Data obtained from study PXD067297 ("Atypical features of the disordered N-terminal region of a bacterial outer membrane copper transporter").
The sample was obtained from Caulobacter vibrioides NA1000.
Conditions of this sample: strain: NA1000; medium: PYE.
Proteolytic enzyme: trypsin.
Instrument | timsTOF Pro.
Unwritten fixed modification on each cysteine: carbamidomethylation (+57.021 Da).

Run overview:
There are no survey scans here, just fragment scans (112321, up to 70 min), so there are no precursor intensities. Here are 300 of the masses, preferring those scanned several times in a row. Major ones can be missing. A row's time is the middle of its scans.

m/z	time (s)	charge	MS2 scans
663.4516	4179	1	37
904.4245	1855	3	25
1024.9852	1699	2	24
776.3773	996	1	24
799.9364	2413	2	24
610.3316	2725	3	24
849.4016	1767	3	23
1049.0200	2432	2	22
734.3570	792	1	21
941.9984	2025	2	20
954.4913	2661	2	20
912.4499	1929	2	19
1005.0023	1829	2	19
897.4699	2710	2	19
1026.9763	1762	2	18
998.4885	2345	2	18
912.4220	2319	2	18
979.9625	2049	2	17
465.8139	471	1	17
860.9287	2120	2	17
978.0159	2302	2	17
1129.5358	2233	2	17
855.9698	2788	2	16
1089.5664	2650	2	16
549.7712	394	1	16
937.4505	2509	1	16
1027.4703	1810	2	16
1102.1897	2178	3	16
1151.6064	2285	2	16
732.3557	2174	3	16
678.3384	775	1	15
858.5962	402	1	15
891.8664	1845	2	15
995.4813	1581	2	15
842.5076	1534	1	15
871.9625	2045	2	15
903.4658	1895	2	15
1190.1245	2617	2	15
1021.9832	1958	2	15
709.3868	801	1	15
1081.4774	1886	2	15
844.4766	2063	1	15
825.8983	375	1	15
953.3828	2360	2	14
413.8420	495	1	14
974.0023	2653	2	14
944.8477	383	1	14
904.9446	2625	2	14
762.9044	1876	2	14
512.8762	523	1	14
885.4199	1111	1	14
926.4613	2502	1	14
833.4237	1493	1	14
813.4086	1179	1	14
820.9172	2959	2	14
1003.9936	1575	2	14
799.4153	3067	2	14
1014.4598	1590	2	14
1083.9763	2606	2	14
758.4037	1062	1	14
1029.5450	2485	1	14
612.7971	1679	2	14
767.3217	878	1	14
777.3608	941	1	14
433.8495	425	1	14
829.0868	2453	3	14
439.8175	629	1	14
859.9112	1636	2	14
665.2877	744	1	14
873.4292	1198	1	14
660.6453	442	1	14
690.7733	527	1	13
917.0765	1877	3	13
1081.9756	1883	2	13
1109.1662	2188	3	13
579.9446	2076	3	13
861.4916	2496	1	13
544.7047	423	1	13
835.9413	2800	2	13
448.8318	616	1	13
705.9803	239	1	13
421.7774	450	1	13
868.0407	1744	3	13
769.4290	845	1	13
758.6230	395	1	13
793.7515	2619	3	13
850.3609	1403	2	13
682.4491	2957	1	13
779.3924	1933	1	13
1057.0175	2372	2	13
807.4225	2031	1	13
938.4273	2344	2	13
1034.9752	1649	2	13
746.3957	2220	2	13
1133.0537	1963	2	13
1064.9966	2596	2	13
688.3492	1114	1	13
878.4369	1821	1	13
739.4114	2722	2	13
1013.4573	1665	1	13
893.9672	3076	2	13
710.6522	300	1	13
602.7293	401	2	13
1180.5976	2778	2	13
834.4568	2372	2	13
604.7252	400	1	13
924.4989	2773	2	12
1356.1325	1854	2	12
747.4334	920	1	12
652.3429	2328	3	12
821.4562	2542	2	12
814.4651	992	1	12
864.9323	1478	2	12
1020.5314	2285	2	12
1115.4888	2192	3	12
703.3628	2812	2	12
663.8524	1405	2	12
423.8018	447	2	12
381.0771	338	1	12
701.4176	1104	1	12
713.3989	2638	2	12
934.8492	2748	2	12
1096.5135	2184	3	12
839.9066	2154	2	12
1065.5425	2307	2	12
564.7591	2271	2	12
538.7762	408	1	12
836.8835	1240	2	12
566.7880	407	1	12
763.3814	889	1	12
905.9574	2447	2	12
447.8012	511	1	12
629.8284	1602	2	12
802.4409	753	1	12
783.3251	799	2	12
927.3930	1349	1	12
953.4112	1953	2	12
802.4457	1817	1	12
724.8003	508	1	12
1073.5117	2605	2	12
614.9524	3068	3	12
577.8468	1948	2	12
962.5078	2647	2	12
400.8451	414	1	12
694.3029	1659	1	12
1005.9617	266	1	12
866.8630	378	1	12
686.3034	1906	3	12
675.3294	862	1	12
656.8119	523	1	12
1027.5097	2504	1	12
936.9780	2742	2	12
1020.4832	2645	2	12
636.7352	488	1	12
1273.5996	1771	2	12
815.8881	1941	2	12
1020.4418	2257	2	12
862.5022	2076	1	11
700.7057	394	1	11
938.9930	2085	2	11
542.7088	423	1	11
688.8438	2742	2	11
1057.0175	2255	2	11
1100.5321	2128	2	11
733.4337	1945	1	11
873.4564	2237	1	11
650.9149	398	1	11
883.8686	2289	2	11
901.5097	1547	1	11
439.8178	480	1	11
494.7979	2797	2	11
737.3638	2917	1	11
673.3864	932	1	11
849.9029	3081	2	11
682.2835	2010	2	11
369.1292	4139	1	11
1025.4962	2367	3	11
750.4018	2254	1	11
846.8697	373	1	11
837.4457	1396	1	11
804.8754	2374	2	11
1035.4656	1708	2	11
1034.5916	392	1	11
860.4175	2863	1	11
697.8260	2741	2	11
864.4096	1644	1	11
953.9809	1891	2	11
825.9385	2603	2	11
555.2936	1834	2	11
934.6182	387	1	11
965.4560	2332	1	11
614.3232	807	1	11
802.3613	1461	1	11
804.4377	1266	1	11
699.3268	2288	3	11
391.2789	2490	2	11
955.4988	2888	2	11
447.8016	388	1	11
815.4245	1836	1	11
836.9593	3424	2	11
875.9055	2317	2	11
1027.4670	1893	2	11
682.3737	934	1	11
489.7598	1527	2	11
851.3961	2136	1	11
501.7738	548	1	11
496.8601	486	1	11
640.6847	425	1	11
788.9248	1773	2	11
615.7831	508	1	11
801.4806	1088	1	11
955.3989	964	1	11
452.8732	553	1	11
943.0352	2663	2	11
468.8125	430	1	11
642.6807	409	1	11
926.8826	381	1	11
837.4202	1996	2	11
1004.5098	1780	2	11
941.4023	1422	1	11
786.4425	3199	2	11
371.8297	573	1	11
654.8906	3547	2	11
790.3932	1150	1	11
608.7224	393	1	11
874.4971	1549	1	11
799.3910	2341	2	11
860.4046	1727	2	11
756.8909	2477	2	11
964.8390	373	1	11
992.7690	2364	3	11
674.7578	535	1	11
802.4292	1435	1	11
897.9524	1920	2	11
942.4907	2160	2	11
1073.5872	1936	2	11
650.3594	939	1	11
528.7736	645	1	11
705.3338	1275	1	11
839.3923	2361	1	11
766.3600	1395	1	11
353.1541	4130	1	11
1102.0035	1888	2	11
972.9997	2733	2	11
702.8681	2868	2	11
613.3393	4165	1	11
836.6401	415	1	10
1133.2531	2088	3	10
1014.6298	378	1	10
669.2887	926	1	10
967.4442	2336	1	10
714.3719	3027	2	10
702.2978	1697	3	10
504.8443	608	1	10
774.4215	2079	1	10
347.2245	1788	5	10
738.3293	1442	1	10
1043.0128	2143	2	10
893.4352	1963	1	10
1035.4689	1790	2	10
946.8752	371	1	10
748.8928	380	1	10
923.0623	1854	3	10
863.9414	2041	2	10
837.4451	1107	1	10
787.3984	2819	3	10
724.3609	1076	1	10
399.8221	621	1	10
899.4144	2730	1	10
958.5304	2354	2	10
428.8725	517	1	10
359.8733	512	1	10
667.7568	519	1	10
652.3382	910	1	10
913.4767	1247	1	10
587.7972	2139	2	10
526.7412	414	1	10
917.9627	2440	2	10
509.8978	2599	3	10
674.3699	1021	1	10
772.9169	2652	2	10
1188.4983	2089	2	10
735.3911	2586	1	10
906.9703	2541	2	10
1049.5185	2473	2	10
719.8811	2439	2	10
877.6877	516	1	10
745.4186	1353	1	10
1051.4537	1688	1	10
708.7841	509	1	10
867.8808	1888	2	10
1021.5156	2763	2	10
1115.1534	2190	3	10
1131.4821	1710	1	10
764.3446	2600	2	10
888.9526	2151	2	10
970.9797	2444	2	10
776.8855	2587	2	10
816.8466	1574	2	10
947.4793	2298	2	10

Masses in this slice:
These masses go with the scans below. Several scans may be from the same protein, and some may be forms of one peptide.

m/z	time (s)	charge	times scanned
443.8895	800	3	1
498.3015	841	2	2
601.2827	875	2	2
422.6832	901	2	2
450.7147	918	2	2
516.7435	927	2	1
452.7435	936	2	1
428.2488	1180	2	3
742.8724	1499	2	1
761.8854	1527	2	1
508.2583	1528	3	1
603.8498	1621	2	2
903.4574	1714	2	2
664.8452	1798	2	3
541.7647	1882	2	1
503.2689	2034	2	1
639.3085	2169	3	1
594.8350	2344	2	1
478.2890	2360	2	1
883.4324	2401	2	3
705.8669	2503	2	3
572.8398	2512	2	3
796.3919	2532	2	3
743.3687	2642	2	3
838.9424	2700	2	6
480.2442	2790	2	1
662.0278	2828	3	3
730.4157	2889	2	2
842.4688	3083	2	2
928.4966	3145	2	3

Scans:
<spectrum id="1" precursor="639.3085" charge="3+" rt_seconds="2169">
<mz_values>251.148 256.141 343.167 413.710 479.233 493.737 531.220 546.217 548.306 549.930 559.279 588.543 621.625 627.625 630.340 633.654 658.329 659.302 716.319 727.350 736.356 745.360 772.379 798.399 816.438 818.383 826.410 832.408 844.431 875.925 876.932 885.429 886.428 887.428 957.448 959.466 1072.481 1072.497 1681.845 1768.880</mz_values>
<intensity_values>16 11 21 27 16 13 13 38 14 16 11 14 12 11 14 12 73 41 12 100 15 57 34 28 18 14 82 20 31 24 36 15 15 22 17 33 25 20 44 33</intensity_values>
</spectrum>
Best hit: RGEAPFSVDANLLHSSSE
Conf.: firm
From: Argininosuccinate synthase (argG, B8GXL9)
Annotated peaks: b7-H2O at 727.35, b8-H2O at 826.41, b6 at 658.33, b7 at 745.36, b16 at 1681.85, y6 at 659.30, y5 at 546.22, y7 at 772.38, b9 at 959.47, b17 at 1768.88, b8 at 844.43, b8-H2O^2 at 413.71, b17-H2O^2 at 875.93, b3 at 343.17, b16-H2O^2 at 832.41, y10 at 1072.50, a8 at 816.44, y9 at 957.45, y9^2 at 479.23, y8 at 886.43, a6 at 630.34

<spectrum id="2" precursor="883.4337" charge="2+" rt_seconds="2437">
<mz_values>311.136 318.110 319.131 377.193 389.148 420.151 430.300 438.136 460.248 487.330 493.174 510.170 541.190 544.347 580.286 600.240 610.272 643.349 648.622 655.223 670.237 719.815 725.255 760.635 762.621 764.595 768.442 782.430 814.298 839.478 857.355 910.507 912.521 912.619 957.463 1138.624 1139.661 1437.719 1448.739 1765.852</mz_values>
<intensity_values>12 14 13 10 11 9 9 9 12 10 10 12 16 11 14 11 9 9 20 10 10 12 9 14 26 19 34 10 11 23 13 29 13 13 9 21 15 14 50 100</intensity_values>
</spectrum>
Best hit: AMDYFDIAASHGGVLAK
Conf.: firm
From: Homoserine O-acetyltransferase (metXA, B8GZZ0)
Annotated peaks: parent at 1765.85, y14 at 1448.74, y8 at 768.44, y10 at 910.51, y9 at 839.48, y12 at 1138.62, internal-DYFD at 541.19, b3 at 318.11, y6 at 544.35, y5 at 487.33, y4 at 430.30, b6-H2O at 725.26, y13^2 at 643.35

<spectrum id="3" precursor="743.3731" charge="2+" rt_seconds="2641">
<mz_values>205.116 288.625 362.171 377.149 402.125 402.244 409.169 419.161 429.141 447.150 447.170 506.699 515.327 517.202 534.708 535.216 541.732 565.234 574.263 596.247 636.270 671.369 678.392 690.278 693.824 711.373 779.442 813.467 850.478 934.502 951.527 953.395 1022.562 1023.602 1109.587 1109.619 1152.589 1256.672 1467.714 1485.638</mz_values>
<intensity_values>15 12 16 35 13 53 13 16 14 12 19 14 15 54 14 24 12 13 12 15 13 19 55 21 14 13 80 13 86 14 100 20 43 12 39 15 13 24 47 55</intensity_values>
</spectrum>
Best hit: NN(deam)FSATATYLLNR
Conf.: tentative
Runners-up: N(deam)NFSATATYLLNR, tentative
The doubt is over which residue is modified.
From: Beta-barrel porin type 2 (CCNA_00162, A0A0H3C3X1)
Annotated peaks for the first candidate: y8 at 951.53, y7 at 850.48, y6 at 779.44, y5 at 678.39, b5-H2O at 517.20, y3 at 402.24, y9 at 1022.56, y10 at 1109.59, b3 at 377.15, y11 at 1256.67, b5 at 535.22, b7-NH3 at 690.28, b9-H2O at 953.40, y4 at 515.33, y8-NH3 at 934.50, b6 at 636.27, b4-NH3 at 447.15

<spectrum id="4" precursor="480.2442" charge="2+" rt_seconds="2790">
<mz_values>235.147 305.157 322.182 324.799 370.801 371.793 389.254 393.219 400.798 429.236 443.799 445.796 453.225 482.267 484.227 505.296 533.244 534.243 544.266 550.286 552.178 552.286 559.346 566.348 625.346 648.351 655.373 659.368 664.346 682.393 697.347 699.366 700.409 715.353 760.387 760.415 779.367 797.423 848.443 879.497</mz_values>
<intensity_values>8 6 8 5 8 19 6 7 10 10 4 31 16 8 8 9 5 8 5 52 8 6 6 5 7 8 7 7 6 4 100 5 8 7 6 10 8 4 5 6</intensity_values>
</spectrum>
Best hit: YVFPMFR
Conf.: good
From: Argininosuccinate synthase (argG, B8GXL9)
Annotated peaks: y5 at 697.35, y4 at 550.29, y3 at 453.23, a2 at 235.15, y2 at 322.18, y2-NH3 at 305.16, y4-NH3 at 533.24

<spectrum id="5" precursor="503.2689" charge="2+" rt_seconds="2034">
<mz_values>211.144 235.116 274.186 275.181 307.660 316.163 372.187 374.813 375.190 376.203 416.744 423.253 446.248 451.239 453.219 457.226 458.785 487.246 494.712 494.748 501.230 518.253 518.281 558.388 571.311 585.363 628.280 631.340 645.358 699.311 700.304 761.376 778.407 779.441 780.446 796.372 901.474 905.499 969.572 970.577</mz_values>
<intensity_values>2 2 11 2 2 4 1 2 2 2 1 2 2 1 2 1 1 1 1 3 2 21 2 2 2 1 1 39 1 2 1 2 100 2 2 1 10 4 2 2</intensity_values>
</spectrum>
Best hit: NIFIEDVR
Conf.: firm
From: Argininosuccinate synthase (argG, B8GXL9)
Annotated peaks: y6 at 778.41, y5 at 631.34, y4 at 518.25, y2 at 274.19, y4-NH3 at 501.23, y6-NH3 at 761.38, y7^2 at 446.25, y5-NH3^2 at 307.66, y3-NH3 at 372.19, internal-IEDV at 457.23

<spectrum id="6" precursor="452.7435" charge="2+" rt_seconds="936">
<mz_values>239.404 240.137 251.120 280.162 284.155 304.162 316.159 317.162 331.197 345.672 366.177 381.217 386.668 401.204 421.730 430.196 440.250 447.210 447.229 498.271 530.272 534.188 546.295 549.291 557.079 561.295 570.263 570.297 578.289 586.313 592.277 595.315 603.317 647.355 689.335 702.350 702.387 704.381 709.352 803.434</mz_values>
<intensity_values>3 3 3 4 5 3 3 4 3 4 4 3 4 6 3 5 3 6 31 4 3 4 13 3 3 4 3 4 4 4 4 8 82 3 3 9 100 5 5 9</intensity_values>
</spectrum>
Best hit: TTVGVNASR
Conf.: firm
From: Beta-barrel porin type 2 (CCNA_00162, A0A0H3C3X1)
Annotated peaks: y7 at 702.39, y6 at 603.32, y4 at 447.23, y5 at 546.30, y8 at 803.43, b5-H2O at 440.25, y3-NH3 at 316.16

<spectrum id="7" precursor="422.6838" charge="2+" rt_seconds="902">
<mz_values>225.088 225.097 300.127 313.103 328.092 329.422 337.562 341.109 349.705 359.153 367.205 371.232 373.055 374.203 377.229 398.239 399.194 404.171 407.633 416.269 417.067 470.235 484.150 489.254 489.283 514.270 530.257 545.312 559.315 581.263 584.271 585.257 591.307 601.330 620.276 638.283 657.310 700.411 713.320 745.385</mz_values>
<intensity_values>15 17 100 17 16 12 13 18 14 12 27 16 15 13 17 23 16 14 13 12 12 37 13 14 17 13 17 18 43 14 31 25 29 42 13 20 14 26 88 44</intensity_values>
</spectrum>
Best hit: MGADAVSHG
Conf.: firm
From: Argininosuccinate synthase (argG, B8GXL9)
Annotated peaks: y3 at 300.13, y8 at 713.32, y5 at 470.24, y6 at 585.26, y7-H2O at 638.28, y4 at 399.19

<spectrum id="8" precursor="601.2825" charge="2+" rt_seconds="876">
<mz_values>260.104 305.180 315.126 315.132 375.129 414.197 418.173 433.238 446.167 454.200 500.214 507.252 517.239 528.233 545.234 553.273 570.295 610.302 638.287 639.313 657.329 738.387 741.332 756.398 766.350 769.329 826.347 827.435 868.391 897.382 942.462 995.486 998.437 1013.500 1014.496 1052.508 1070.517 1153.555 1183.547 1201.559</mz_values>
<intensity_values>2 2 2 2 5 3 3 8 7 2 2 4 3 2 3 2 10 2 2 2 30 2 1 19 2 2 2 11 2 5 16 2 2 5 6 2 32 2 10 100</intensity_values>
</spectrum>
Against scan 7, this peptide measures about 357.20 Da heavier. Shifted by that mass: scan 7's y3 to 657.33 (y7 here), y4 to 756.40 (y8 here), y5 to 827.44 (y9 here), y6 to 942.46 (y10 here), y8 to 1070.52 (y12 here).
Best hit: MGADAVSHGATGK
Conf.: firm
From: Argininosuccinate synthase (argG, B8GXL9)
Annotated peaks: parent at 1201.56, y12 at 1070.52, y7 at 657.33, y8 at 756.40, y10 at 942.46, y9 at 827.44, y6 at 570.30, y5 at 433.24, b5 at 446.17, y11 isotope at 1014.50, b4 at 375.13, b10 at 897.38, y11 at 1013.50, y11^2 at 507.25, a6 at 517.24, b6 at 545.23, a5 at 418.17, y3 at 305.18, y6-NH3 at 553.27, internal-GADA at 315.13, y12-H2O at 1052.51, y7-H2O at 639.31, b3 at 260.10, b11 at 998.44, b9 at 826.35, b12^2 at 528.23, y11-H2O at 995.49, y8-H2O at 738.39, b8 at 769.33, a8 at 741.33

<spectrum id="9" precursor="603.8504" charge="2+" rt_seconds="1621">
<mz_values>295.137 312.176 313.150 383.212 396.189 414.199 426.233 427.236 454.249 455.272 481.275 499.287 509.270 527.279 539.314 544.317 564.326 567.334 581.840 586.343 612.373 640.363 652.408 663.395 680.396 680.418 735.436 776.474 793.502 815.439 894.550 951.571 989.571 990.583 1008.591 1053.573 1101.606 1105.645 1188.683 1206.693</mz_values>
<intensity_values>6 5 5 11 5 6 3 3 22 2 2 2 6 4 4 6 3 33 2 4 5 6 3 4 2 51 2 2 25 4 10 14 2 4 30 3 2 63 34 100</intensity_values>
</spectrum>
Best hit: TPGGTILLAAHR
Conf.: firm
From: Argininosuccinate synthase (argG, B8GXL9)
Annotated peaks: parent at 1206.69, y11 at 1105.65, y6 at 680.42, y5 at 567.33, y10 at 1008.59, y7 at 793.50, y4 at 454.25, y9 at 951.57, y3 at 383.21, y8 at 894.55, y11-H2O^2 at 544.32, b4-H2O at 295.14, b7 at 640.36, b5 at 414.20, b6-H2O at 509.27, b4 at 313.15, y2 at 312.18, b5-H2O at 396.19, a7 at 612.37, y10-H2O at 990.58, y6-NH3 at 663.40, internal-PGGTIL at 539.31, b6 at 527.28, internal-PGGTI at 426.23, a6 at 499.29, y7-NH3 at 776.47, b8-H2O at 735.44

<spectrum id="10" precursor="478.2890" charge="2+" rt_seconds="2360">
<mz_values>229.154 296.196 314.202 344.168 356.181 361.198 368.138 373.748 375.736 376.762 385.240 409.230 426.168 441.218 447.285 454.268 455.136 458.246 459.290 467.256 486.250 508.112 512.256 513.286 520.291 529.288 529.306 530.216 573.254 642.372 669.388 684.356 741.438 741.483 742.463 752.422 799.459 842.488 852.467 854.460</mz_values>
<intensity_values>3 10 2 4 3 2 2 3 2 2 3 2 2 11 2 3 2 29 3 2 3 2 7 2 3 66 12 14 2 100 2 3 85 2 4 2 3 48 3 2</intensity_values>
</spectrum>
Best hit: ITVIAPWR
Conf.: firm
From: Argininosuccinate synthase (argG, B8GXL9)
Annotated peaks: y5 at 642.37, y6 at 741.44, y4 at 529.29, y7 at 842.49, y3 at 458.25, b3-H2O at 296.20, y4-NH3 at 512.26, y2-NH3 at 344.17, y2 at 361.20

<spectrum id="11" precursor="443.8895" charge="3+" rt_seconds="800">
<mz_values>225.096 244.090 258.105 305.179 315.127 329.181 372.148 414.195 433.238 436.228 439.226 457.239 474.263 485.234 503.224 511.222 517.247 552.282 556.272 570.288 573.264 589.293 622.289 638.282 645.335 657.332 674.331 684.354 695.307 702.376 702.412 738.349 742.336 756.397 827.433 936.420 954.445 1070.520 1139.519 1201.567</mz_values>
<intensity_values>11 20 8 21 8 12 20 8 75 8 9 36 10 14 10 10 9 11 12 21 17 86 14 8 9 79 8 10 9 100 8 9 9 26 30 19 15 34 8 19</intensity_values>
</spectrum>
Against scan 8, the neutral mass is about 128.10 Da heavier. The peaks in common include that scan's y3, y5, y7, y8, y9 and y12. Moved by the same mass: scan 8's b4 to 503.22 (b5 here), b9 to 954.45 (b10 here).
Best hit: KMGADAVSHGATGK
Conf.: firm
From: Argininosuccinate synthase (argG, B8GXL9)
Annotated peaks: y7 at 657.33, y5 at 433.24, y12 at 1070.52, y9 at 827.43, y8 at 756.40, y3 at 305.18, internal-GAD at 244.09, b10-H2O at 936.42, y13 at 1201.57, b10 at 954.45, y6-H2O at 552.28, b5 at 503.22, internal-GADA at 315.13

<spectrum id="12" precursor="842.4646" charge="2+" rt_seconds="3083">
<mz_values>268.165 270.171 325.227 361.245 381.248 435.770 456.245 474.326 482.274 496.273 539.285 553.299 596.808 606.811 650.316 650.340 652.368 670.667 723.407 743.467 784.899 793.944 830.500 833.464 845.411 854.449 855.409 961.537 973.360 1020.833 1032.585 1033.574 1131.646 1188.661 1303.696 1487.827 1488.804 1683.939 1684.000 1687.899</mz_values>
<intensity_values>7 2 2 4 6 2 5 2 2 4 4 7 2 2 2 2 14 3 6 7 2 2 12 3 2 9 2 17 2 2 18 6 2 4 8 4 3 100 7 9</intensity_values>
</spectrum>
Best hit: PVAIDGVAMSPATLLTK
Conf.: firm
From: Argininosuccinate synthase (argG, B8GXL9)
Annotated peaks: parent at 1683.94, y10 at 1032.59, y9 at 961.54, b7 at 652.37, y8 at 830.50, b9 at 854.45, y13 at 1303.70, y7 at 743.47, b6 at 553.30, b3 at 268.17, b8 at 723.41, b4 at 381.25, y3 at 361.25, y15 at 1487.83, b5 at 496.27, y12 at 1188.66, parent-H2O^2 at 833.46, y11 at 1131.65, y16^2 at 793.94, y4 at 474.33

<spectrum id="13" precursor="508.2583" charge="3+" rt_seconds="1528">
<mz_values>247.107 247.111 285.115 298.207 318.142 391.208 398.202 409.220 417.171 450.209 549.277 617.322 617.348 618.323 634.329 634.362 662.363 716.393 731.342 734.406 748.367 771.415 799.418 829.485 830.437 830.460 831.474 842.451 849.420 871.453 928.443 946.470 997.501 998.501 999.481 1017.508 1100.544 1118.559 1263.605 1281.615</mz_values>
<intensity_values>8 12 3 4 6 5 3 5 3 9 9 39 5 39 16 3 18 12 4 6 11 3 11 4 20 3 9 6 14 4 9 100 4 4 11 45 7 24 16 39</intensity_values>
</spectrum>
Best hit: GAIYTAPTNHVLHE
Conf.: firm
From: NADH-quinone oxidoreductase chain L (nuoL, A0A0H3C8S0)
Annotated peaks: y8 at 946.47, y9 at 1017.51, y11 at 1281.62, y10 at 1118.56, internal-PTNHVL at 662.36, y5 at 634.33, y11-H2O at 1263.61, y7 at 849.42, y6 at 748.37, internal-PTNH at 450.21, internal-PTNHV at 549.28, y10-H2O at 1100.54, y6-NH3 at 731.34, y2 at 285.12, y3 at 398.20

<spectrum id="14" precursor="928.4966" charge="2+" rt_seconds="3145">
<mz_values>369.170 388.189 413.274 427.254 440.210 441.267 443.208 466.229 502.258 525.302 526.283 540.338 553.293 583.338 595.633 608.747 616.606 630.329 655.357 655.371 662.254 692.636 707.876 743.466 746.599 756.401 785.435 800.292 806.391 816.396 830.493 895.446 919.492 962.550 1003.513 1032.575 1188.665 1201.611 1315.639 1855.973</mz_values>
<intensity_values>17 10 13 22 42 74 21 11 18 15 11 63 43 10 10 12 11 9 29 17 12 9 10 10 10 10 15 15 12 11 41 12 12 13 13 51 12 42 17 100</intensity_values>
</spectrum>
Against scan 12, the neutral mass is about 172.06 Da heavier. Recurring here: that scan's y7, y8, y10 and y12.
Best hit: GDPVAIDGVAMSPATLLTK
Conf.: good
From: Argininosuccinate synthase (argG, B8GXL9)
Annotated peaks: parent at 1855.97, y10 at 1032.58, b6 at 553.29, b5 at 440.21, y8 at 830.49, b4 at 369.17, y16-NH3^2 at 785.44, a6 at 525.30, b10 at 895.45, parent-H2O^2 at 919.49, b9-H2O at 806.39, y12 at 1188.67, y7 at 743.47
Likely co-fragmented peptide: VLDIVDPTPQTVDALMK, charge 2, m/z 928.00; its peaks: b4 at 441.27, b5 at 540.34, b6 at 655.36, y12 at 1315.64

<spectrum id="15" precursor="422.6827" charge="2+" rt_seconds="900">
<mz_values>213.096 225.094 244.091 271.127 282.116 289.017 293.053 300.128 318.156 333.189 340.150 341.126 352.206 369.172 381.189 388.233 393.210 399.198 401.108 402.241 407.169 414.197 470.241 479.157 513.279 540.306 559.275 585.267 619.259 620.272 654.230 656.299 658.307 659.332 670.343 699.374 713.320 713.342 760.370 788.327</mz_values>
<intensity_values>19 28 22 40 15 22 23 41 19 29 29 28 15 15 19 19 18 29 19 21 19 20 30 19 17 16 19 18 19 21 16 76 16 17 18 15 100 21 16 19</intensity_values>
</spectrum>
Same precursor as scan 7 and at about the same time. Recurring here: that scan's y3, y4, y5, y6 and y8.
Best hit: MGADAVSHG
Conf.: firm
From: Argininosuccinate synthase (argG, B8GXL9)
Annotated peaks: y8 at 713.32, y7 at 656.30, y3 at 300.13, y5 at 470.24, y4 at 399.20, internal-GAD at 244.09, y2 at 213.10, y4-H2O at 381.19, y6 at 585.27, y3-H2O at 282.12

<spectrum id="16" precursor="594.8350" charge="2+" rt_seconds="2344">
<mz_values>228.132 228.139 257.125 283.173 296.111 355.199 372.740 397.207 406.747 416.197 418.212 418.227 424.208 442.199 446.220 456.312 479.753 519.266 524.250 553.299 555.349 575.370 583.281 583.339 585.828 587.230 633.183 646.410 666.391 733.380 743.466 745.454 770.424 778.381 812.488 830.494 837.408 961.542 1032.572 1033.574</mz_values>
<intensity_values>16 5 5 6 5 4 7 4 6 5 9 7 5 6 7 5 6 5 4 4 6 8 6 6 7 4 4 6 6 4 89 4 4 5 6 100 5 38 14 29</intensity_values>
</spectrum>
Relative to scan 12, the neutral mass is about 495.26 Da lighter. Recurring here: scan 12's y7, y8, y9 and y10.
Best hit: GVAMSPATLLTK
Conf.: firm
From: Argininosuccinate synthase (argG, B8GXL9)
Annotated peaks: y8 at 830.49, y7 at 743.47, y9 at 961.54, b3 at 228.13, y10 at 1032.57, y5 at 575.37, parent-H2O^2 at 585.83, y8-H2O at 812.49, y8-H2O^2 at 406.75, y6 at 646.41, y4-H2O at 456.31

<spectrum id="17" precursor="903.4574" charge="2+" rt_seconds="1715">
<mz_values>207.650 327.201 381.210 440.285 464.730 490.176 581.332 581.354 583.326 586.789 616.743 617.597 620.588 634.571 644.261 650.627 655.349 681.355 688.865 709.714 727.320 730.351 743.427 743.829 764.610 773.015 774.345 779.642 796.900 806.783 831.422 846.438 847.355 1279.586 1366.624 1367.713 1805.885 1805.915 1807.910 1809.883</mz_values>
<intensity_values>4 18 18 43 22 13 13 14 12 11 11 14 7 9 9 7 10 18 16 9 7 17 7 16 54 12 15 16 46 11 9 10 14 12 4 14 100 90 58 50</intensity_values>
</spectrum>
Best hit: NVLLSANYSYGKDAYK
Conf.: good
From: Beta-barrel porin type 2 (CCNA_00162, A0A0H3C3X1)
Annotated peaks: y14^2 at 796.90, b4 at 440.29, y3 at 381.21, y6 at 681.36, b3 at 327.20, b6-NH3 at 581.33, y11 at 1279.59, y15^2 at 846.44, y12 at 1366.62

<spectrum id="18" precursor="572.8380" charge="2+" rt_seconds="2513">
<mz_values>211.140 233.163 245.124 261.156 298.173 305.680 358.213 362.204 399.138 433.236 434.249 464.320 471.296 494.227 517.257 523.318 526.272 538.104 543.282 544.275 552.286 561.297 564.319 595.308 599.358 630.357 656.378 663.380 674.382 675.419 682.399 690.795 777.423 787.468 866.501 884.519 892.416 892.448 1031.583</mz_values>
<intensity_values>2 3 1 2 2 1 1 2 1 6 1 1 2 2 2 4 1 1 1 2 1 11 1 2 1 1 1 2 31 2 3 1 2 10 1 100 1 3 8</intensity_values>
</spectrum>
Best hit: LFPLIQASAGK
Conf.: firm
From: NADH-quinone oxidoreductase chain L (nuoL, A0A0H3C8S0)
Annotated peaks: y9 at 884.52, y7 at 674.38, y6 at 561.30, y8 at 787.47, y10 at 1031.58, y5 at 433.24, a2 at 233.16, y6-NH3 at 544.28, y4 at 362.20, b4 at 471.30, b2 at 261.16, y9-H2O at 866.50, y9-NH3^2 at 434.25, b3 at 358.21, y7-H2O at 656.38, y6-H2O at 543.28, parent-NH3^2 at 564.32

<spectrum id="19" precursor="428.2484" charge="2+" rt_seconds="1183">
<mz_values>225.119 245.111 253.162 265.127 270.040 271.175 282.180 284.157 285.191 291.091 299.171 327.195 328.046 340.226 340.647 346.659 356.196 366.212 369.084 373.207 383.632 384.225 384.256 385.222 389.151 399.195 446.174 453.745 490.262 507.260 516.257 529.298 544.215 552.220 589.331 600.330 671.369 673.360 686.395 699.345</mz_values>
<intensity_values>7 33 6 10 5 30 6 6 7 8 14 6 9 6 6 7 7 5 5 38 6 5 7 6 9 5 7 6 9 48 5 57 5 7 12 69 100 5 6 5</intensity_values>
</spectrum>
Best hit: ALAAGVKPE
Conf.: firm
From: Argininosuccinate synthase (argG, B8GXL9)
Annotated peaks: y7 at 671.37, y6 at 600.33, y5 at 529.30, y3 at 373.21, y2 at 245.11, internal-AAGV at 299.17, internal-GVK at 285.19, b5 at 384.23, b5-H2O at 366.21

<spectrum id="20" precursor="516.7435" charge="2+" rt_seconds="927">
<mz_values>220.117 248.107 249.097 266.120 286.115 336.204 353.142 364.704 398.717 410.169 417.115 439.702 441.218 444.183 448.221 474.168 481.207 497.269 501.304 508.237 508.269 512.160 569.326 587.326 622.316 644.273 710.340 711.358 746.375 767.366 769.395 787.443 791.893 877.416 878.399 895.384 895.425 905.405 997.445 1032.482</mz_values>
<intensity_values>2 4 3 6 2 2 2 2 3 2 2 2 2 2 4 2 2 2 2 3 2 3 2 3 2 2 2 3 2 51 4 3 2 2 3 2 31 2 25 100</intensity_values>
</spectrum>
Best hit: HQGSSFVDR
Conf.: firm
From: Homoserine O-acetyltransferase (metXA, B8GZZ0)
Annotated peaks: parent at 1032.48, y7 at 767.37, y8 at 895.43, b2 at 266.12, y8^2 at 448.22, y8-NH3 at 878.40, parent-NH3^2 at 508.24, b2-NH3 at 249.10, y8-H2O at 877.42, y6 at 710.34, b6 at 644.27, b4 at 410.17, y8-NH3^2 at 439.70

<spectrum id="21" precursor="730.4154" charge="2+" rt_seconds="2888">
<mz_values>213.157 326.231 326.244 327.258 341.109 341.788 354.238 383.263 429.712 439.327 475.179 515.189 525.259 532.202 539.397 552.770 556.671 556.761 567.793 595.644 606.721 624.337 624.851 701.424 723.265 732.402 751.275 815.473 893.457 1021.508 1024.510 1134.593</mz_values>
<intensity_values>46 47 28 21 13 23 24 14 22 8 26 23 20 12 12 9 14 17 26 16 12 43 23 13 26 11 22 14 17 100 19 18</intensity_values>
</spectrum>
Best hit: LVLIGANQDTLFR
Conf.: fair
From: CoA-transferase family III protein (CCNA_03677, A0A0H3CE04), if the peptide is right
Annotated peaks: y9 at 1021.51, b2 at 213.16, y11^2 at 624.34, b3 at 326.24, y10^2 at 567.79, y10 at 1134.59, y7 at 893.46, internal-VLIG at 383.26, b4 at 439.33

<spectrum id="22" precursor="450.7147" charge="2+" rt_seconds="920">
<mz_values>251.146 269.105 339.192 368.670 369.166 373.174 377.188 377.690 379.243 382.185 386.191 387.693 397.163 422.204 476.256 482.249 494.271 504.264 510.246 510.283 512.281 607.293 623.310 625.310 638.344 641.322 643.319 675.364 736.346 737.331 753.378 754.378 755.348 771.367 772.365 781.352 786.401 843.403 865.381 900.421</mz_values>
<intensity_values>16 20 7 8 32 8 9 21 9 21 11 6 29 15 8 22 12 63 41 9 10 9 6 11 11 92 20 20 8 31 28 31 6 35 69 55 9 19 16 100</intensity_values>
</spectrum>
Best hit: GAMHLKDE
Conf.: firm
From: Argininosuccinate synthase (argG, B8GXL9)
Annotated peaks: parent at 900.42, y5 at 641.32, y6 at 772.37, y4 at 504.26, b5 at 510.25, a4 at 369.17, b4 at 397.16, b7 at 753.38, internal-MH at 269.11, y7 at 843.40, y7^2 at 422.20, internal-HLKD at 494.27, b6 at 638.34, internal-HLK at 379.24, internal-MHLK at 510.28, b7^2 at 377.19, y3-H2O at 373.17, b7-NH3 at 736.35, b7-NH3^2 at 368.67, y6-NH3 at 755.35, y5-H2O at 623.31

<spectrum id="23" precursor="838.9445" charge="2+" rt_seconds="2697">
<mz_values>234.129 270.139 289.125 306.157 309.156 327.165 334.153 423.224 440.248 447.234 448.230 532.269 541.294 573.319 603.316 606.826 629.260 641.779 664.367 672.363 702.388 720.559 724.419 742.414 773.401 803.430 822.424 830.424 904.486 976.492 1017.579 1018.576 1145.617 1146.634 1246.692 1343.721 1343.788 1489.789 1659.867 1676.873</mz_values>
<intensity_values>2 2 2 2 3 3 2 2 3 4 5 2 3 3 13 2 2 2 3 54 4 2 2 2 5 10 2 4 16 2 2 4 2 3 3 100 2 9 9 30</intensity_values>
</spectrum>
Compared with scan 6, this peptide measures about 772.40 Da heavier. Recurring here: scan 6's y4, y6, y7 and y8.
Best hit: WFPTQLTTVGVNASR
Conf.: firm
From: Beta-barrel porin type 2 (CCNA_00162, A0A0H3C3X1)
Annotated peaks: y13 at 1343.72, y13^2 at 672.36, parent at 1676.87, y9 at 904.49, y6 at 603.32, y8 at 803.43, b6 at 773.40, y7 at 702.39, parent-NH3^2 at 830.42, y4 at 447.23, internal-PTQL at 440.25, internal-PTQ at 327.17, y11^2 at 573.32, y12 at 1246.69, internal-PTQLT at 541.29, internal-PTQ-H2O at 309.16, y10 at 1017.58, a2 at 306.16, b2 at 334.15, y11 at 1145.62

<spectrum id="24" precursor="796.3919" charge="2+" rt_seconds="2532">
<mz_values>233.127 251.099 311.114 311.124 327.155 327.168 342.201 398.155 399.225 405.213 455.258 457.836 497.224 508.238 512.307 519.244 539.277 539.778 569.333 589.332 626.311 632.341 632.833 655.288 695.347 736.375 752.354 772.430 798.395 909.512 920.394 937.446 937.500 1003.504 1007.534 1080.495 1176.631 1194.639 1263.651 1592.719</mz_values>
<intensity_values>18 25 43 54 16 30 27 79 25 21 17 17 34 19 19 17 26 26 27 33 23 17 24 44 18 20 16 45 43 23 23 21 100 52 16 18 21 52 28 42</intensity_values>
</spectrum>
Best hit: IIDGLGPDGVSAVSYE
Conf.: firm
From: NADH-quinone oxidoreductase chain L (nuoL, A0A0H3C8S0)
Annotated peaks: b10 at 937.50, y3 at 398.16, y2 at 311.12, b13 at 1194.64, y6 at 655.29, y4 at 497.22, b14-H2O at 1263.65, b6 at 569.33, b3 at 342.20, b4 at 399.23, b13-H2O at 1176.63, b5 at 512.31, y11 at 1080.50

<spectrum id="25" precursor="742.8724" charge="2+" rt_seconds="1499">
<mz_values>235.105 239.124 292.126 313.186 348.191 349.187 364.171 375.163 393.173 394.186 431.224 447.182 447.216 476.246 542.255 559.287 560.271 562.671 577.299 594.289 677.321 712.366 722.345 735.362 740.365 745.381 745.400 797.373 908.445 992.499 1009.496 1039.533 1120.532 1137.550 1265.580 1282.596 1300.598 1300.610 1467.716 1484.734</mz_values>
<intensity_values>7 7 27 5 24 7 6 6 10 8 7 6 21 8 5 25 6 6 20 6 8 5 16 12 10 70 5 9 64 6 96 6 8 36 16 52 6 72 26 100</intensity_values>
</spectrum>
Best hit: IAYQTYGQLNADK
Conf.: firm
From: Homoserine O-acetyltransferase (metXA, B8GZZ0)
Annotated peaks: parent at 1484.73, y9 at 1009.50, y11 at 1300.61, y7 at 745.38, y8 at 908.45, y11-H2O at 1282.60, y10 at 1137.55, internal-YQ at 292.13, b5-H2O at 559.29, b3 at 348.19, y4 at 447.22, b5 at 577.30, b6-H2O at 722.35, b6 at 740.37, internal-YQT at 393.17, b7 at 797.37, y12-H2O^2 at 677.32, y10-NH3 at 1120.53, b4 at 476.25, internal-AY at 235.11, internal-YQT-H2O at 375.16, b5-NH3 at 560.27, a6 at 712.37

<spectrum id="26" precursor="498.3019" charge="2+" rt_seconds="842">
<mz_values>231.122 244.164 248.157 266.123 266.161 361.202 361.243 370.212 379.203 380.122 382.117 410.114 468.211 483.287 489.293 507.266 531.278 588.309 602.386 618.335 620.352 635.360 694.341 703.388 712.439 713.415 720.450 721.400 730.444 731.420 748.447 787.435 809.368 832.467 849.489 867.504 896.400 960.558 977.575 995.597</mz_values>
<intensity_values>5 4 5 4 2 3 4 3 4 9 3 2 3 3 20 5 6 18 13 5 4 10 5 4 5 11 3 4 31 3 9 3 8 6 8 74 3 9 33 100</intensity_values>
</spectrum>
Best hit: KHQIQITK
Conf.: firm
From: Argininosuccinate synthase (argG, B8GXL9)
Annotated peaks: parent at 995.60, y7 at 867.50, y6 at 730.44, parent-H2O^2 at 489.29, y5 at 602.39, y6-NH3 at 713.42, b5 at 635.36, b6 at 748.45, b7 at 849.49, b7-NH3 at 832.47, b5-NH3 at 618.34, y6-H2O at 712.44, y2 at 248.16, internal-HQIQ at 507.27, y3 at 361.24, internal-HQ at 266.12, b6-NH3 at 731.42, a6 at 720.45, b2 at 266.16

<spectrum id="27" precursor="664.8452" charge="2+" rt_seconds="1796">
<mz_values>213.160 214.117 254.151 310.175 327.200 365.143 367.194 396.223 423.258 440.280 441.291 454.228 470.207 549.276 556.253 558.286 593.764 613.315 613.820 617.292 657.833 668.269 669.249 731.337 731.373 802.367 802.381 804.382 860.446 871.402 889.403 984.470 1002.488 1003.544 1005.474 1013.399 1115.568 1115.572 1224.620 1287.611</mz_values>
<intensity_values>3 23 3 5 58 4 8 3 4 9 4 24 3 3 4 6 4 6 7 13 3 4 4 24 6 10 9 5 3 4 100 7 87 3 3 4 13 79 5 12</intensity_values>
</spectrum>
Against scan 17, the neutral mass is about 477.22 Da lighter. Shared peaks include scan 17's b3 and b4. Shifted by that mass, divided by the ion's charge: that scan's y11 to 802.37 (y7 here), y12 to 889.40 (y8 here), y14^2 to 558.29 (y10^2 here).
Best hit: NVLLSANYSYGK
Conf.: firm
From: Beta-barrel porin type 2 (CCNA_00162, A0A0H3C3X1)
Annotated peaks: y8 at 889.40, y9 at 1002.49, y10 at 1115.57, b3 at 327.20, y4 at 454.23, y6 at 731.34, b2 at 214.12, y5 at 617.29, y7 at 802.37, b4 at 440.28, y3 at 367.19, y9-H2O at 984.47, y10^2 at 558.29, b3-NH3 at 310.18, internal-NYS at 365.14, b4-NH3 at 423.26, y8-H2O at 871.40, y10-H2O^2 at 549.28, internal-VL at 213.16

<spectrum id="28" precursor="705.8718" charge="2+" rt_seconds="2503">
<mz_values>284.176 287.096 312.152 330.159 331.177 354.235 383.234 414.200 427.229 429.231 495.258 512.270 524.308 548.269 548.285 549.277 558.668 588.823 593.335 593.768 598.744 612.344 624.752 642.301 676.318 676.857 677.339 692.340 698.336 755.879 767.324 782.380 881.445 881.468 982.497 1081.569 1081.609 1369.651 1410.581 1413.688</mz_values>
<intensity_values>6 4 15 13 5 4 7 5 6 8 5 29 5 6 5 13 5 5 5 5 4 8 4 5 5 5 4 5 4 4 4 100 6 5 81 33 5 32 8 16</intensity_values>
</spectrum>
Best hit: ESIVTVPHPVFGE
Conf.: good
From: CoA-transferase family III protein (CCNA_03677, A0A0H3CE04)
Annotated peaks: y7 at 782.38, y9 at 982.50, y10 at 1081.57, b5-H2O at 512.27, b3-H2O at 312.15, b3 at 330.16, b4 at 429.23, y8 at 881.45, y5 at 548.27, y11-H2O^2 at 588.82

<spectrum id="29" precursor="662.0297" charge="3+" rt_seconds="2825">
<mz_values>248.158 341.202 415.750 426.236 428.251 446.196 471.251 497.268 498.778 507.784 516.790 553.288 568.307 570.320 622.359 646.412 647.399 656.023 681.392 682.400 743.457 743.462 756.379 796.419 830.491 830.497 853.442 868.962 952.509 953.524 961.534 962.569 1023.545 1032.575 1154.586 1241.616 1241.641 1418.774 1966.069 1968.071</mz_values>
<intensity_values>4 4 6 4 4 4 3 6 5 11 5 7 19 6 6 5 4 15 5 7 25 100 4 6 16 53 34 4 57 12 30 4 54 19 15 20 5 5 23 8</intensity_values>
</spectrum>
Compared with scan 14, the neutral mass is about 128.09 Da heavier. Shared peaks include scan 14's y7, y8 and y10. Moved by the same mass: that scan's b4 to 497.27 (b5 here), b5 to 568.31 (b6 here), b6 to 681.39 (b7 here), b10 to 1023.55 (b11 here).
Best hit: KGDPVAIDGVAMSPATLLTK
Conf.: firm
From: Argininosuccinate synthase (argG, B8GXL9)
Annotated peaks: y7 at 743.46, b10 at 952.51, b11 at 1023.55, y8 at 830.50, b9 at 853.44, y9 at 961.53, b13 at 1241.62, y10 at 1032.58, b6 at 568.31, b12 at 1154.59, parent-H2O^3 at 656.02, y10-H2O^2 at 507.78, b8 at 796.42, y8^2 at 415.75, b5 at 497.27, y10^2 at 516.79, b7 at 681.39, y6 at 646.41, b7^2 at 341.20, y2 at 248.16, b18^2 at 868.96

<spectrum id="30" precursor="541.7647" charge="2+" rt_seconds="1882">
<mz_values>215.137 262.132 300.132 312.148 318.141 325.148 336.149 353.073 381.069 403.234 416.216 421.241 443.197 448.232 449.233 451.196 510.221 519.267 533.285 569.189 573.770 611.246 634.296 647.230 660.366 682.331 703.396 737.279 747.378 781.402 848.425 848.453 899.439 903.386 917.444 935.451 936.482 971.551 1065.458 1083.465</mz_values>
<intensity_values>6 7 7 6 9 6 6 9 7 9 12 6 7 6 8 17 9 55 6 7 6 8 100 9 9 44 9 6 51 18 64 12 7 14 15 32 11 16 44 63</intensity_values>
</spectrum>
Best hit: FSTLDALCR
Conf.: firm
From: Cro/CI-family transcriptional regulator (CCNA_00149, A0A0H3C636)
Annotated peaks: y5 at 634.30, y7 at 848.43, y4 at 519.27, y6 at 747.38, y8 at 935.45, y8-H2O at 917.44, b3-H2O at 318.14, b4 at 449.23, a4 at 421.24, internal-TL at 215.14, b3 at 336.15, y3 at 448.23

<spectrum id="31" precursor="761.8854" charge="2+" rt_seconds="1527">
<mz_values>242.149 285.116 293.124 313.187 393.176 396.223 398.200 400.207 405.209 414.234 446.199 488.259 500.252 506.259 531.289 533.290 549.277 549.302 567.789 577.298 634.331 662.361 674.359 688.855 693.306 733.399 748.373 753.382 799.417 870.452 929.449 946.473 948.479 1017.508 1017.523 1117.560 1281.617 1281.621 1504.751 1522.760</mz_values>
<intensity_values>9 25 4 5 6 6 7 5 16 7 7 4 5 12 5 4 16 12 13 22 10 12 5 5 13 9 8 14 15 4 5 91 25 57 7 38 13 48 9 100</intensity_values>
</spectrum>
Same neutral mass as scan 13, at another charge and at about the same time. The peaks in common include scan 13's y2, y3, y5, y6, y8, y9 and y11.
Best hit: GAIYTAPTNHVLHE
Conf.: firm
From: NADH-quinone oxidoreductase chain L (nuoL, A0A0H3C8S0)
Annotated peaks: parent at 1522.76, y8 at 946.47, y9 at 1017.51, y11 at 1281.62, y2 at 285.12, b6 at 577.30, internal-PTNHV at 549.28, b4 at 405.21, internal-PTNHVL at 662.36, a6 at 549.30, b5 at 506.26, y5 at 634.33, b3 at 242.15, y6 at 748.37, y3 at 398.20, y9-H2O^2 at 500.25, y8-NH3 at 929.45, y12-H2O^2 at 688.86

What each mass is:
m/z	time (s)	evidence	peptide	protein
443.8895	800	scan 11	KMGADAVSHGATGK	argG
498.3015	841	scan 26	KHQIQITK	argG
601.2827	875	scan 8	MGADAVSHGATGK	argG
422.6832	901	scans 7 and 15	MGADAVSHG	argG
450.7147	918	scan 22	GAMHLKDE	argG
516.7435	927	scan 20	HQGSSFVDR	metXA
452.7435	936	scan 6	TTVGVNASR	Beta-barrel porin type 2 (A0A0H3C3X1)
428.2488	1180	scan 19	ALAAGVKPE	argG
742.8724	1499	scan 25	IAYQTYGQLNADK	metXA
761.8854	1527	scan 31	GAIYTAPTNHVLHE	nuoL
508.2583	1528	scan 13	GAIYTAPTNHVLHE	nuoL
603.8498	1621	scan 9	TPGGTILLAAHR	argG
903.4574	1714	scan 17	NVLLSANYSYGKDAYK	Beta-barrel porin type 2 (A0A0H3C3X1)
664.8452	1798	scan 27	NVLLSANYSYGK	Beta-barrel porin type 2 (A0A0H3C3X1)
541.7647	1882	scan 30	FSTLDALCR	Cro/CI-family transcriptional regulator (A0A0H3C636)
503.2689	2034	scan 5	NIFIEDVR	argG
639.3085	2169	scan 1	RGEAPFSVDANLLHSSSE	argG
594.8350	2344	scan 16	GVAMSPATLLTK	argG
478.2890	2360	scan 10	ITVIAPWR	argG
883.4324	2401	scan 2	AMDYFDIAASHGGVLAK	metXA
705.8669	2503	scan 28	ESIVTVPHPVFGE	CoA-transferase family III protein (A0A0H3CE04)
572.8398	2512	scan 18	LFPLIQASAGK	nuoL
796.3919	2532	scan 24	IIDGLGPDGVSAVSYE	nuoL
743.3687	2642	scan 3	NN(deam)FSATATYLLNR (site uncertain)	Beta-barrel porin type 2 (A0A0H3C3X1)
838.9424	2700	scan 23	WFPTQLTTVGVNASR	Beta-barrel porin type 2 (A0A0H3C3X1)
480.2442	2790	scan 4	YVFPMFR	argG
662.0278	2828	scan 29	KGDPVAIDGVAMSPATLLTK	argG
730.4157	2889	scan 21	LVLIGANQDTLFR (uncertain)	CoA-transferase family III protein (A0A0H3CE04), if the peptide is right
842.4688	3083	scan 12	PVAIDGVAMSPATLLTK	argG
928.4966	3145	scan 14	GDPVAIDGVAMSPATLLTK	argG

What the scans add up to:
- Scans 1, 4, 5, 7, 8, 9, 10, 11, 12, 14, 15, 16, 19, 22, 26 and 29: 15 peptides of Argininosuccinate synthase (argG, B8GXL9). These scans cover residues 54-70, 77-83, 113-126, 144-151, 167-174, 177-194, 232-251, 282-293 and 303-310 of its 408 residues.
- Scans 2, 20 and 25: 3 peptides of Homoserine O-acetyltransferase (metXA, B8GZZ0). These scans cover residues 36-48, 267-275 and 287-303 of its 382 residues.
- Scans 3, 6, 17, 23 and 27: 5 peptides of Beta-barrel porin type 2 (CCNA_00162, A0A0H3C3X1). These scans cover residues 306-320, 349-364 and 373-385 of its 422 residues.
- Scans 13, 18, 24 and 31: 3 peptides of NADH-quinone oxidoreductase chain L (nuoL, A0A0H3C8S0). These scans cover residues 201-211, 539-552 and 635-650 of its 686 residues.